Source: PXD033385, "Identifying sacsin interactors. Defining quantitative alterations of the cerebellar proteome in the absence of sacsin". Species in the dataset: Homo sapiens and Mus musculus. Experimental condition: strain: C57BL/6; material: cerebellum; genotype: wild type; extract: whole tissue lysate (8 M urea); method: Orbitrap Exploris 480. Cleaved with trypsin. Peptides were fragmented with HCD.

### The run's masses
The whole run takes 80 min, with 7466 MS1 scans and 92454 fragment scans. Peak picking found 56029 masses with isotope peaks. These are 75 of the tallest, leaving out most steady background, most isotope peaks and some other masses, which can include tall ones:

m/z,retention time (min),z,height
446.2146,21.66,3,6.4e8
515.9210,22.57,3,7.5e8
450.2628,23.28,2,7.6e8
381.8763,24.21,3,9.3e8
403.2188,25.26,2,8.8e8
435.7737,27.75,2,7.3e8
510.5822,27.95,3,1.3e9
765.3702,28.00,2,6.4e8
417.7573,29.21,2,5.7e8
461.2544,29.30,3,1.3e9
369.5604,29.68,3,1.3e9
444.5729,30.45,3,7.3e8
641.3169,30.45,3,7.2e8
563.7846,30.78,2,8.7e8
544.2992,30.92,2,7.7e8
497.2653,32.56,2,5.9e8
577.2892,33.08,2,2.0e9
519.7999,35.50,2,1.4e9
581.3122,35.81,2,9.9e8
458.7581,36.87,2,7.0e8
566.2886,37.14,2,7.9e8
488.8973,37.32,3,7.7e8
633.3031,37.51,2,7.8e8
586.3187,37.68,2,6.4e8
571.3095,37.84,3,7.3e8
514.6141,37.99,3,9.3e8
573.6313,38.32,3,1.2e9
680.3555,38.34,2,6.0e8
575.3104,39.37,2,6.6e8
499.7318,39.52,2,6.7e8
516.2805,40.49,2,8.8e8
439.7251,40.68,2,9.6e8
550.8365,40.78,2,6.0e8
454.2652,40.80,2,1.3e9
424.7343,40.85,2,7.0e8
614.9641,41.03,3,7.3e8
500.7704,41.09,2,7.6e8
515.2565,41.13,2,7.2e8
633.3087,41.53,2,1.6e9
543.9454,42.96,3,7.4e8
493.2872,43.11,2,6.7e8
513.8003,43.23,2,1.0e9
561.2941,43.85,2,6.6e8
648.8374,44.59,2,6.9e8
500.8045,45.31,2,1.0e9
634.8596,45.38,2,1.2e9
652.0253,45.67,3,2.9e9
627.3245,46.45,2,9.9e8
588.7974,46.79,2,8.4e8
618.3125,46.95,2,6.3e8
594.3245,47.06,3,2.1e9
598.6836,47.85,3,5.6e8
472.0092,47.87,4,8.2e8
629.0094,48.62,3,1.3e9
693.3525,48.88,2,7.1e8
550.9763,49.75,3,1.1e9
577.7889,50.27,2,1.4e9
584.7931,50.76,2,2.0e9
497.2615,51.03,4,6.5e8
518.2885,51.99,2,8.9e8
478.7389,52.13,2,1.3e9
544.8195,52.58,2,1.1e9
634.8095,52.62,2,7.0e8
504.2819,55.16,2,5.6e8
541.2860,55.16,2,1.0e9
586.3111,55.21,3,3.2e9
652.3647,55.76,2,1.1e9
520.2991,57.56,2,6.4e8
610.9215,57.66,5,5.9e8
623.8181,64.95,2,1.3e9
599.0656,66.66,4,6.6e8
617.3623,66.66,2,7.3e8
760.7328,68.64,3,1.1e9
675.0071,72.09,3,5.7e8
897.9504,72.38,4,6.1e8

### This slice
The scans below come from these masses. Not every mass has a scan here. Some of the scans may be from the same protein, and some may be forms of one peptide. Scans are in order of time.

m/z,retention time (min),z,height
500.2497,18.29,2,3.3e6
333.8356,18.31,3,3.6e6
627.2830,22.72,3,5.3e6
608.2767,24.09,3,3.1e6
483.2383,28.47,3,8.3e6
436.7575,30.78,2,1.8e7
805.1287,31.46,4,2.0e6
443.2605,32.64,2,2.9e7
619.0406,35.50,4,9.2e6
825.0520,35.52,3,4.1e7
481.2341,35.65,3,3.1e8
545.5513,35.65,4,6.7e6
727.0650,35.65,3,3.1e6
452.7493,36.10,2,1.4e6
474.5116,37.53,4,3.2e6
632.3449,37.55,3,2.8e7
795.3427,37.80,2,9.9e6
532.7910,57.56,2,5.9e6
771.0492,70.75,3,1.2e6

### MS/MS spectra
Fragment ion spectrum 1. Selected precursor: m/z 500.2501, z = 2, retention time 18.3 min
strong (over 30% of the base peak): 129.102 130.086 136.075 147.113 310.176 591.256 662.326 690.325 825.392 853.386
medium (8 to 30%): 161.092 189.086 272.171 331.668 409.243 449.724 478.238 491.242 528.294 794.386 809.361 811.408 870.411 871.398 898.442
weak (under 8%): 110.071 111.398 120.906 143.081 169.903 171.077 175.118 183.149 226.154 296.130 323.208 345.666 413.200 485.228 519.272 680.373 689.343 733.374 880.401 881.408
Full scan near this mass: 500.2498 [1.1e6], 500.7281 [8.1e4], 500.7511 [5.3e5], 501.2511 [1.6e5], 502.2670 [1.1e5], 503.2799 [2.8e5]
Top candidate: TSMRDVYK (0.99)
Protein: Rab GDP dissociation inhibitor beta (Gdi2, Q61598)
Labelled peaks:
129.102: y1-H2O
130.086: y1-NH3
136.075: immonium Y
147.113: y1
161.092: a2
171.077: b2-H2O
189.086: b2
296.130: b5²⁺
310.176: y2
345.666: b6²⁺
409.243: y3
449.724: y7²⁺
491.242: prec-H2O²⁺
591.256: b5
662.326: a6
680.373: y5
690.325: b6
794.386: y6-NH3
811.408: y6
825.392: a7
853.386: b7
881.408: y7-NH3
898.442: y7

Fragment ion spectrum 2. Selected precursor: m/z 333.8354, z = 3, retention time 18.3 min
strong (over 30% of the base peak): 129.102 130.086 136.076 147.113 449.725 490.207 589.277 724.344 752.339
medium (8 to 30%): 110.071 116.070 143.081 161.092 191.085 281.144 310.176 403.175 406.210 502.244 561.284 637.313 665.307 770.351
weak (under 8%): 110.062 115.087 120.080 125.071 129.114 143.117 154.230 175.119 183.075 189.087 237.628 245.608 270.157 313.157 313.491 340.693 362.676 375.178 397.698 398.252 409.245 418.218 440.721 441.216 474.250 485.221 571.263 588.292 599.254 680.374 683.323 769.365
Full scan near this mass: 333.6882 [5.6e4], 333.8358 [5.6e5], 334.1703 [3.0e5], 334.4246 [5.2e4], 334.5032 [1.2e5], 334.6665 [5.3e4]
The same neutral mass as scan 1, in a different charge state and at about the same time. The peaks in common include scan 1's b2, y1, y2, y3, y5 and y7²⁺.
Top candidate: TSMRDVYK (0.99)
Protein: Rab GDP dissociation inhibitor beta (Gdi2, Q61598)
Labelled peaks:
129.102: y1-H2O
129.114: immonium R
130.086: y1-NH3
136.076: immonium Y
147.113: y1
161.092: a2
189.087: b2
310.176: y2
340.693: y5²⁺
375.178: internal-SMR
397.698: y6-NH3²⁺
403.175: internal-MRD
406.210: y6²⁺
409.245: y3
440.721: y7-H2O²⁺
441.216: y7-NH3²⁺
449.725: y7²⁺
490.207: internal-SMRD
502.244: internal-MRDV
680.374: y5

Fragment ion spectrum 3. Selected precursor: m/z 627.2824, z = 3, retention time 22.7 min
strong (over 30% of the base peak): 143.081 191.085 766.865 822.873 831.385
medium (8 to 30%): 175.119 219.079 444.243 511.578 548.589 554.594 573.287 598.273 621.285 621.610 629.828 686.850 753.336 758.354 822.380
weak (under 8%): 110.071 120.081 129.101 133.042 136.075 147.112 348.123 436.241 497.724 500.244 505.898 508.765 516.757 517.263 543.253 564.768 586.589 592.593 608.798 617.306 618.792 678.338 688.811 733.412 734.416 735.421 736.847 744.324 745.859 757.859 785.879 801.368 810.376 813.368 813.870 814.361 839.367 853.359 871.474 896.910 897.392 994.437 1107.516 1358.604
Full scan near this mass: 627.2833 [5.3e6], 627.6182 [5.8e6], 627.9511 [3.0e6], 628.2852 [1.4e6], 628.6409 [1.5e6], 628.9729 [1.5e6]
Top candidate: SMEC[Carbamidomethyl]NLEEARAERER (0.99)
Protein: Homer protein homolog 3 (Homer3, Q99JP6)
Labelled peaks:
133.042: immonium C(cam)
175.119: y1
191.085: a2
219.079: b2
348.123: b3
444.243: y7²⁺
508.765: y8²⁺
511.578: y12³⁺
554.594: y13³⁺
564.768: y9-NH3²⁺
573.287: y9²⁺
598.273: y14³⁺
621.285: prec-H2O³⁺
621.610: prec-NH3³⁺
629.828: y10²⁺
678.338: y11-NH3²⁺
686.850: y11²⁺
757.859: y12-H2O²⁺
758.354: y12-NH3²⁺
766.865: y12²⁺
822.380: y13-H2O²⁺
822.873: y13-NH3²⁺
831.385: y13²⁺
853.359: b14²⁺
896.910: y14²⁺

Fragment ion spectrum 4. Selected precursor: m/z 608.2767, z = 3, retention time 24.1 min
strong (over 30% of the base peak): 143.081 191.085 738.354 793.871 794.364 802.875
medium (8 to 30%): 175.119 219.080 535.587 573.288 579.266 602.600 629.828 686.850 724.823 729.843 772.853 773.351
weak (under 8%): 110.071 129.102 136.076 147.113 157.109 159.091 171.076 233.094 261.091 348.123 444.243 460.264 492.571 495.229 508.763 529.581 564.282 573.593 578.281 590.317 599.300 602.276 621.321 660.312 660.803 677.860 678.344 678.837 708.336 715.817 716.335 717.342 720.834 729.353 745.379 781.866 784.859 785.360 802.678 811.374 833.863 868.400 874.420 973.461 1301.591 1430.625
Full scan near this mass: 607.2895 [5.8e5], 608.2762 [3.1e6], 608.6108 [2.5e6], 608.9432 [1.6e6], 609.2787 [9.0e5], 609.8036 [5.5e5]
Relative to scan 3, this peptide measures about 57.02 Da lighter. Recurring here: scan 3's b2, b3, y1, y7²⁺, y8²⁺, y9²⁺, y10²⁺ and y11²⁺. Shifted by that mass, divided by the ion's charge: that scan's y12²⁺ to 738.354, y12³⁺ to 492.571, y13²⁺ to 802.875, y13³⁺ to 535.587, y14²⁺ to 868.400.
Top candidate: SMECNLEEARAERER (0.99)
Protein: Homer protein homolog 3 (Homer3, Q99JP6)
Labelled peaks:
157.109: y1-H2O
175.119: y1
191.085: a2
219.080: b2
233.094: internal-ME-CO
261.091: internal-ME
348.123: b3
444.243: y7²⁺
460.264: y3
492.571: y12³⁺
508.763: y8²⁺
535.587: y13³⁺
564.282: y9-H2O²⁺
573.288: y9²⁺
579.266: y14³⁺
602.276: prec-H2O³⁺
602.600: prec-NH3³⁺
621.321: y10-NH3²⁺
629.828: y10²⁺
686.850: y11²⁺
729.353: y12-H2O²⁺
729.843: y12-NH3²⁺
738.354: y12²⁺
793.871: y13-H2O²⁺
794.364: y13-NH3²⁺
802.875: y13²⁺
868.400: y14²⁺

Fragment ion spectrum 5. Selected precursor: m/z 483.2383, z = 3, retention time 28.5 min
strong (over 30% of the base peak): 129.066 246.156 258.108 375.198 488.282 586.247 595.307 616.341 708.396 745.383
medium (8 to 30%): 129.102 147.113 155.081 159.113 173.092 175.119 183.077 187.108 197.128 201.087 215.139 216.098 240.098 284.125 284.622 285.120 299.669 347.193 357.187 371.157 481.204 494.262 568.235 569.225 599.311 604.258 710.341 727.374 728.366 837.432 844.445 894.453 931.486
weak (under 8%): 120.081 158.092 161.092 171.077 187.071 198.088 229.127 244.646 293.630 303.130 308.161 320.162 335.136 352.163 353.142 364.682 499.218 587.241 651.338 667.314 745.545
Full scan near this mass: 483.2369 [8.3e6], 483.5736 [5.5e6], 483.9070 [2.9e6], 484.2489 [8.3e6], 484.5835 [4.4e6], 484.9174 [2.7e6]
Top candidate: EATSQSVEQLEAR (0.99)
Protein: Homer protein homolog 3 (Homer3, Q99JP6)
Labelled peaks:
158.092: y1-NH3
159.113: internal-SV-CO
173.092: a2
175.119: y1
183.077: b2-H2O
187.108: internal-SV
198.088: internal-SQ-H2O
201.087: b2
216.098: internal-SQ
229.127: y2-NH3
240.098: internal-EQ-H2O
244.646: y4²⁺
246.156: y2
258.108: internal-EQ
284.125: b3-H2O
285.120: internal-SQS-H2O
299.669: y5-H2O²⁺
303.130: internal-SQS
357.187: y3-H2O
364.682: y6-NH3²⁺
371.157: b4-H2O
375.198: y3
488.282: y4
499.218: b5-H2O
586.247: b6-H2O
599.311: y5-NH3
604.258: b6
616.341: y5
727.374: y6-H2O
745.383: y6
844.445: y7
931.486: y8

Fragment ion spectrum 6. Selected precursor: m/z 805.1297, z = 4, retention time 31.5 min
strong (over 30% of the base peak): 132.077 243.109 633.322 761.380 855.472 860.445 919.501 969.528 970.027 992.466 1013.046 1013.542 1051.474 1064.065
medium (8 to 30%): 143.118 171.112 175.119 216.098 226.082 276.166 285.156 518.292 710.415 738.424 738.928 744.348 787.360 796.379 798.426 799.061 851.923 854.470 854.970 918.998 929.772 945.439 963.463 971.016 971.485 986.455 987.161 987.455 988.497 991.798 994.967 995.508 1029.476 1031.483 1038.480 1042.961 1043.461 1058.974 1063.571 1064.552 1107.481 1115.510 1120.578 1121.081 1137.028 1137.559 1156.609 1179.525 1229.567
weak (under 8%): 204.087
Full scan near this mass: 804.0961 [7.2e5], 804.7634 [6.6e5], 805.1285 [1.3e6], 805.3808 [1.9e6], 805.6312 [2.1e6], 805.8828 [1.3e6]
Top candidate: NQSTGTREAPDTAEREETQQQVQDLETR (0.90)
Protein: Homer protein homolog 3 (Homer3, Q99JP6)
Labelled peaks:
175.119: y1
216.098: internal-QS
226.082: b2-NH3
243.109: b2
276.166: y2
518.292: y4
633.322: y5
744.348: y6-NH3
761.380: y6
860.445: y7
929.772: y24³⁺
945.439: b9
963.463: y25³⁺
971.485: y8-NH3
987.455: b18²⁺
988.497: y8
992.466: y26³⁺
1042.961: b19-NH3²⁺
1043.461: b19-NH3²⁺ iso1
1051.474: b19²⁺
1115.510: b20²⁺
1137.028: y19²⁺
1179.525: b21²⁺

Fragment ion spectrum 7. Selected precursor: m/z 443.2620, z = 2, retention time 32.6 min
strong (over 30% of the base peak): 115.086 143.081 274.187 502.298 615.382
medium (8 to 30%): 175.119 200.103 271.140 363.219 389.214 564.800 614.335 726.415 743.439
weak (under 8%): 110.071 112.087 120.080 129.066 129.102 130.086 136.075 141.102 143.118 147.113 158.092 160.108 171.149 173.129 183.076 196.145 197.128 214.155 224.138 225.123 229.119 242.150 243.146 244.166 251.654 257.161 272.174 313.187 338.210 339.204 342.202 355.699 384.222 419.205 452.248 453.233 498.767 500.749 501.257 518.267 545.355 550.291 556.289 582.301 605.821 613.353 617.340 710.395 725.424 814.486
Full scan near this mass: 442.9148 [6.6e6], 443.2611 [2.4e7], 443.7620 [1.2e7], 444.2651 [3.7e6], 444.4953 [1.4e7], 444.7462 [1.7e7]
Top candidate: AAQLLDVR (0.99)
Protein: Homer protein homolog 3 (Homer3, Q99JP6)
Labelled peaks:
112.087: immonium R-NH3
115.086: a2
143.081: b2
158.092: y1-NH3
175.119: y1
200.103: internal-AQ
214.155: internal-QL-CO
229.119: internal-LD
242.150: internal-QL
243.146: a3
251.654: y4²⁺
257.161: y2-NH3
271.140: b3
274.187: y2
313.187: internal-AQL
342.202: internal-LLD
363.219: y6-H2O²⁺
384.222: b4
389.214: y3
502.298: y4
615.382: y5
725.424: y6-H2O
726.415: y6-NH3
743.439: y6

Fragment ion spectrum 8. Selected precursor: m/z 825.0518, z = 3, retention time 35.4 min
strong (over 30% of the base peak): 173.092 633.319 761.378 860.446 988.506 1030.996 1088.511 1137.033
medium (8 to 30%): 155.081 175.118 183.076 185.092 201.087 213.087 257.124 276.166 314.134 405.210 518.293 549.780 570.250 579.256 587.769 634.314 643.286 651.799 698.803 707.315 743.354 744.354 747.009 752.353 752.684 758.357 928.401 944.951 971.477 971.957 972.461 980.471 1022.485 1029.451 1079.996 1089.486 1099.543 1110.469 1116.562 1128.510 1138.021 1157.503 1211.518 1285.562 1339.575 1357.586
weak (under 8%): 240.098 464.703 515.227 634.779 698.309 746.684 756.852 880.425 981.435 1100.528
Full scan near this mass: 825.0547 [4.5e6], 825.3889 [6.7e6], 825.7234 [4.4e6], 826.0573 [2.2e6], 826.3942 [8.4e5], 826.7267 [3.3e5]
Relative to scan 6, the neutral mass is about 744.36 Da lighter. Recurring here: that scan's y1, y2, y4, y5, y6, y7, y8 and y19²⁺. Shifted by that mass: scan 6's b9 to 201.087 (b2 here).
Top candidate: EAPDTAEREETQQQVQDLETR (0.99)
Protein: Homer protein homolog 3 (Homer3, Q99JP6)
Labelled peaks:
173.092: a2
175.118: y1
183.076: b2-H2O
185.092: internal-PD-CO
201.087: b2
213.087: internal-PD
257.124: internal-QQ
276.166: y2
314.134: internal-PDT
405.210: y3
518.293: y4
549.780: y9-H2O²⁺
633.319: y5
744.354: y6-NH3
758.357: y19³⁺
761.378: y6
860.446: y7
880.425: y14²⁺
944.951: y15²⁺
971.477: y8-NH3
971.957: y16-NH3²⁺
972.461: y16-NH3²⁺ iso1
980.471: y16²⁺
981.435: b9-H2O
988.506: y8
1022.485: y17-NH3²⁺
1030.996: y17²⁺
1079.996: y18-NH3²⁺
1088.511: y18²⁺
1099.543: y9-NH3
1110.469: b10-H2O
1116.562: y9
1137.033: y19²⁺
1211.518: b11-H2O
1339.575: b12-H2O
1357.586: b12

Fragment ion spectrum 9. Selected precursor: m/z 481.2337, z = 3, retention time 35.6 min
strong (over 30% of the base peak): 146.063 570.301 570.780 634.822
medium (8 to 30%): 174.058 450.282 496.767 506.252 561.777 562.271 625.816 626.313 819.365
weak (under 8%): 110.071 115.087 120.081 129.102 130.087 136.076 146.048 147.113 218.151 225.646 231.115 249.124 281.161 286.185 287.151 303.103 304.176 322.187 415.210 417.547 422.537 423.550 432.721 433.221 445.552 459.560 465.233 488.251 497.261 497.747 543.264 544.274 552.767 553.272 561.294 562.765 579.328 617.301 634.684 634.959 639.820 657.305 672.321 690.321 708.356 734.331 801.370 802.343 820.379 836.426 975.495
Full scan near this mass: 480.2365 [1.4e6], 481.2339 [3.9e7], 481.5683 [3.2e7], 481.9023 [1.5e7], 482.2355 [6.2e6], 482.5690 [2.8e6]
Top candidate: [Acetyl]-MEFRQEEFRK (0.99)
Protein: Vesicular glutamate transporter 1 (Slc17a7, Q3TXX4)
Labelled peaks:
120.081: immonium F
129.102: y1-H2O
130.087: y1-NH3
146.063: a1
147.113: y1
174.058: b1
225.646: y3²⁺
281.161: y4-H2O²⁺
286.185: y2-NH3
303.103: b2
304.176: internal-FR
415.210: internal-EFR-H2O
423.550: y9³⁺
433.221: internal-EFR
450.282: y3
488.251: y7-NH3²⁺
496.767: y7²⁺
561.294: y8-H2O²⁺
570.301: y8²⁺
579.328: y4
625.816: y9-H2O²⁺
626.313: y9-NH3²⁺
634.822: y9²⁺
734.331: b5
836.426: y6
975.495: y7-NH3

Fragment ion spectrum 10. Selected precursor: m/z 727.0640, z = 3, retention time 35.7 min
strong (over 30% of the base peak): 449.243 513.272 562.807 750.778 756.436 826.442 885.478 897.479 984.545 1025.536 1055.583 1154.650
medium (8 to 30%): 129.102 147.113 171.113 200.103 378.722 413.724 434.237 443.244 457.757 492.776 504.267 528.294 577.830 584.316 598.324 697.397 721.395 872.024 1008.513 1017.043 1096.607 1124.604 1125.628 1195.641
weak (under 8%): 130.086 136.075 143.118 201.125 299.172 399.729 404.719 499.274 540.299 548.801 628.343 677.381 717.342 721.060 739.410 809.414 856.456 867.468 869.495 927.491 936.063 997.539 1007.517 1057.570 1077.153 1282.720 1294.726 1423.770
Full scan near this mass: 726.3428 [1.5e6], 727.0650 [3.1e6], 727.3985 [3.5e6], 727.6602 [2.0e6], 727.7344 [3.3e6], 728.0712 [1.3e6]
Top candidate: QRVAELEAQVAVEPVRAGEK (0.99)
Protein: Homer protein homolog 3 (Homer3, Q99JP6)
Labelled peaks:
129.102: y1-H2O
130.086: y1-NH3
143.118: internal-VA-CO
147.113: y1
171.113: internal-VA
200.103: internal-AQ
299.172: internal-AQV
378.722: y7²⁺
404.719: b7-H2O²⁺
413.724: b7²⁺
434.237: y8-H2O²⁺
443.244: y8²⁺
449.243: b8²⁺
492.776: y9²⁺
504.267: b9-H2O²⁺
513.272: b9²⁺
528.294: y10²⁺
562.807: b10²⁺
577.830: y11²⁺
584.316: b5
598.324: b11²⁺
677.381: y13²⁺
697.397: b6
721.060: prec-H2O³⁺
721.395: prec-NH3³⁺
739.410: y7-NH3
756.436: y7
809.414: b7-NH3
826.442: b7
867.468: y8-H2O
885.478: y8
897.479: b8
984.545: y9
997.539: a9
1008.513: b9-NH3
1017.043: b19²⁺
1025.536: b9
1055.583: y10
1096.607: a10
1124.604: b10
1154.650: y11
1195.641: b11
1282.720: y12

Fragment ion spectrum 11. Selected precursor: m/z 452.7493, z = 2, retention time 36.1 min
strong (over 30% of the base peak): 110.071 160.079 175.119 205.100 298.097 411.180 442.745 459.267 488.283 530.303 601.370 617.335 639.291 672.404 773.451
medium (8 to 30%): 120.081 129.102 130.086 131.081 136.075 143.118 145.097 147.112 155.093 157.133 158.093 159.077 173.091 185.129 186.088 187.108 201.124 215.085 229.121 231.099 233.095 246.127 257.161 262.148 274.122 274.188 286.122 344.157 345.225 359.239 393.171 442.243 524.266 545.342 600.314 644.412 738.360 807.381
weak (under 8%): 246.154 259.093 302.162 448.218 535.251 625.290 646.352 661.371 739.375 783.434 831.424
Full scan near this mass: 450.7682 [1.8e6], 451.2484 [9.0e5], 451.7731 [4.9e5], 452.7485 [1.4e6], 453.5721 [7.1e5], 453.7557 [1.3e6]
Top candidate: MTALELAR (0.99)
Protein: Dehydrogenase/reductase SDR family member 13 (Dhrs13, Q5SS80)
Labelled peaks:
158.093: y1-NH3
175.119: y1
205.100: a2
215.085: b2-H2O
233.095: b2
246.154: y2
286.122: b3-H2O
359.239: y3
488.283: y4
601.370: y5
672.404: y6
773.451: y7
Likely also present: HC[Carbamidomethyl]ILDVSANAVR (3+), giving y2 274.188, b2 298.097, y3 345.225, b3 411.180, y4 459.267, b4 524.266, y5 530.303, y6 617.335, b5 639.291, b6 738.360

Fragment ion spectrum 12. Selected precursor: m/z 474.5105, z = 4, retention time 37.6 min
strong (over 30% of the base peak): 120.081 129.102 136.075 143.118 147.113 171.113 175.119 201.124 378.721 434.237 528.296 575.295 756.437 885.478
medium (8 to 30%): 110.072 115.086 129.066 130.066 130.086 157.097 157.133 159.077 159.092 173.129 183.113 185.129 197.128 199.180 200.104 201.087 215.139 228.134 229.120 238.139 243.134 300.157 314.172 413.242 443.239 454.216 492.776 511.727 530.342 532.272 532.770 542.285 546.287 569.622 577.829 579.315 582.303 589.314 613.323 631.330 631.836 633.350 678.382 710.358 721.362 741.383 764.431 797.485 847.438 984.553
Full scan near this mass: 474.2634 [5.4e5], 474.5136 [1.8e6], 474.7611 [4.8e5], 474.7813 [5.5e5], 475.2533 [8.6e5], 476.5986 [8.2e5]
Compared with scan 10, this peptide measures about 284.16 Da lighter. Recurring here: that scan's y7, y7²⁺, y8, y8²⁺, y9, y9²⁺, y10²⁺ and y11²⁺. Shifted by that mass: scan 10's b5 to 300.157 (b3 here), b6 to 413.242 (b4 here), b7 to 542.285 (b5 here), b8 to 613.323 (b6 here), b9 to 741.383 (b7 here).
Top candidate: VAELEAQVAVEPVRAGEK (0.99)
Protein: Homer protein homolog 3 (Homer3, Q99JP6)
Labelled peaks:
129.066: internal-AG
129.102: y1-H2O
130.066: y2-NH3²⁺
130.086: y1-NH3
143.118: a2
147.113: y1
171.113: b2
197.128: internal-PV
200.104: internal-AQ
201.087: internal-AE
201.124: internal-VE-CO
215.139: internal-EL-CO
228.134: internal-QV
229.120: internal-VE
243.134: internal-EL
300.157: b3
314.172: internal-AEL
378.721: y7²⁺
413.242: b4
434.237: y8-H2O²⁺
443.239: y8²⁺
492.776: y9²⁺
528.296: y10²⁺
542.285: b5
577.829: y11²⁺
613.323: b6
633.350: y12-NH3²⁺
741.383: b7
756.437: y7
885.478: y8
984.553: y9

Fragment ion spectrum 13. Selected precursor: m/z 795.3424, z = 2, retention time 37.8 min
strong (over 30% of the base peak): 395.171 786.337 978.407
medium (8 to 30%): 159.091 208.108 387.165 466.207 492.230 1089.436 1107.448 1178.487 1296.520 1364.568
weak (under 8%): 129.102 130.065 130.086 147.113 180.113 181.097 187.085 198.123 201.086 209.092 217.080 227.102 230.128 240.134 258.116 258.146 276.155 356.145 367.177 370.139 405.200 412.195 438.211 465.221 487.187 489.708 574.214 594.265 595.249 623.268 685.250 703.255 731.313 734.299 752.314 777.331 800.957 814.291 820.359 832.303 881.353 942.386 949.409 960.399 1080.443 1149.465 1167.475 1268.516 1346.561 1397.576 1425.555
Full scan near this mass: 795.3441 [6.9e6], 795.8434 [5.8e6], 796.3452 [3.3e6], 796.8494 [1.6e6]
Top candidate: QPWAEPEEMSEEK (0.99)
Protein: Vesicular glutamate transporter 1 (Slc17a7, Q3TXX4)
Labelled peaks:
129.102: y1-H2O
130.086: y1-NH3
147.113: y1
159.091: immonium W
198.123: a2
201.086: internal-AE
208.108: b2-H2O
209.092: b2-NH3
217.080: internal-SE
227.102: internal-EP
258.146: y2-H2O
276.155: y2
356.145: internal-EPE
387.165: internal-WAE
395.171: b3-NH3
405.200: y3
412.195: b3
465.221: b4-H2O
466.207: b4-NH3
487.187: internal-PEEM
489.708: y8²⁺
492.230: y4
574.214: internal-PEEMS
594.265: b5-H2O
595.249: b5-NH3
623.268: y5
703.255: internal-PEEMSE
731.313: y12²⁺
734.299: y6-H2O
752.314: y6
786.337: prec-H2O²⁺
820.359: b7-H2O
881.353: y7
949.409: b8-H2O
960.399: y8-H2O
978.407: y8
1080.443: b9-H2O
1089.436: y9-H2O
1107.448: y9
1167.475: b10-H2O
1178.487: y10
1296.520: b11-H2O
1346.561: y11-H2O
1364.568: y11
1425.555: b12-H2O

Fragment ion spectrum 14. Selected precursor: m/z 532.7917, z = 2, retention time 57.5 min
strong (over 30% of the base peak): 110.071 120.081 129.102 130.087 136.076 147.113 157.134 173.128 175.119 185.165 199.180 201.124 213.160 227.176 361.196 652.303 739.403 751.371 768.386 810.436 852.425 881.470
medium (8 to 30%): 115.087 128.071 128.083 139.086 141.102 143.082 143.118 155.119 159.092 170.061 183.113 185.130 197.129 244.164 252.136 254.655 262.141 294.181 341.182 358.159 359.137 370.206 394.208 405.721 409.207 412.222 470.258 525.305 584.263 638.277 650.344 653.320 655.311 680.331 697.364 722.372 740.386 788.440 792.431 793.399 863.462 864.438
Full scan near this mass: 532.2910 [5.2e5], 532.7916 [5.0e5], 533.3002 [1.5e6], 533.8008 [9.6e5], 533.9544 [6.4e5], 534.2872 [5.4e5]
Top candidate: LVTVGWDFK (0.99)
Protein: Guanine nucleotide-exchange factor SEC12 (Preb, Q9WUQ2)
Labelled peaks:
120.081: immonium F
129.102: y1-H2O
130.087: y1-NH3
147.113: y1
159.092: immonium W
185.165: a2
213.160: b2
294.181: y2
359.137: internal-GWD
409.207: y3
652.303: y5
751.371: y6
852.425: y7

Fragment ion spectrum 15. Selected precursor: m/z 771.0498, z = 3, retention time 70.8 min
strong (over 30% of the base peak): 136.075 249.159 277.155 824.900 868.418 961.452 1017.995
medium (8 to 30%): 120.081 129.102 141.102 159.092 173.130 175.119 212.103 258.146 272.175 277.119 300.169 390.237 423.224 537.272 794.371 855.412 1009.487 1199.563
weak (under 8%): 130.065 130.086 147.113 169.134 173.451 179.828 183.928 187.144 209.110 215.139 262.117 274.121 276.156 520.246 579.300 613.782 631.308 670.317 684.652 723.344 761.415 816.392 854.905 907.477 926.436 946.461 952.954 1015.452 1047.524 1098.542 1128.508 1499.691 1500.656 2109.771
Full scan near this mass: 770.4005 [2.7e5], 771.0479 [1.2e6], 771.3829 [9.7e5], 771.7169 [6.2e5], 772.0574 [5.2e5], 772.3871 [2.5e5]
Top candidate: YIIWSPVC[Carbamidomethyl]RNDIAWNFEK (0.99)
Protein: Glutathione peroxidase 1 (Gpx1, P11352)
Labelled peaks:
120.081: immonium F
129.102: y1-H2O
130.086: y1-NH3
136.075: immonium Y
147.113: y1
159.092: immonium W
249.159: a2
258.146: y2-H2O
262.117: internal-NF
272.175: internal-IW-CO
276.156: y2
277.119: internal-FE
277.155: b2
300.169: internal-IW
390.237: b3
423.224: y3
520.246: y4-NH3
537.272: y4
579.300: b9-H2O²⁺
723.344: y5
794.371: y6
816.392: y13-NH3²⁺
824.900: y13²⁺
868.418: y14²⁺
907.477: y7
952.954: y15-NH3²⁺
961.452: y15²⁺
1009.487: b16-H2O²⁺
1017.995: y16²⁺

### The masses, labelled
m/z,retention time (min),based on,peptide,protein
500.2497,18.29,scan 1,TSMRDVYK,Gdi2
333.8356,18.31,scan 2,TSMRDVYK,Gdi2
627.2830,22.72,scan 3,SMEC[Carbamidomethyl]NLEEARAERER,Homer3
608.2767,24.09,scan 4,SMECNLEEARAERER,Homer3
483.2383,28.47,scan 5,EATSQSVEQLEAR,Homer3
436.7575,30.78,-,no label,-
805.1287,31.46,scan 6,NQSTGTREAPDTAEREETQQQVQDLETR,Homer3
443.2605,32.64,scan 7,AAQLLDVR,Homer3
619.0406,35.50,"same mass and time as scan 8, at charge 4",EAPDTAEREETQQQVQDLETR,Homer3
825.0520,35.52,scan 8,EAPDTAEREETQQQVQDLETR,Homer3
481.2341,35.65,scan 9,[Acetyl]-MEFRQEEFRK,Slc17a7
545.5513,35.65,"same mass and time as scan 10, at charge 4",QRVAELEAQVAVEPVRAGEK,Homer3
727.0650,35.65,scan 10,QRVAELEAQVAVEPVRAGEK,Homer3
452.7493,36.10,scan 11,MTALELAR,Dhrs13
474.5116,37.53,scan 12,VAELEAQVAVEPVRAGEK,Homer3
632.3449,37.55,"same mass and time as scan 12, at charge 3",VAELEAQVAVEPVRAGEK,Homer3
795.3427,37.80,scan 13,QPWAEPEEMSEEK,Slc17a7
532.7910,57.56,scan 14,LVTVGWDFK,Preb
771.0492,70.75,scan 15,YIIWSPVC[Carbamidomethyl]RNDIAWNFEK,Gpx1

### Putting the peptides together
- Scans 3, 4, 5, 6, 7, 8, 10 and 12: 7 peptides of Homer protein homolog 3 (Homer3, Q99JP6). These scans cover residues 229-261, 271-298, 308-322 and 330-337 of its 356 residues.
- Scans 9 and 13: 2 peptides of Vesicular glutamate transporter 1 (Slc17a7, Q3TXX4). These scans cover residues 1-10 and 495-507 of its 560 residues.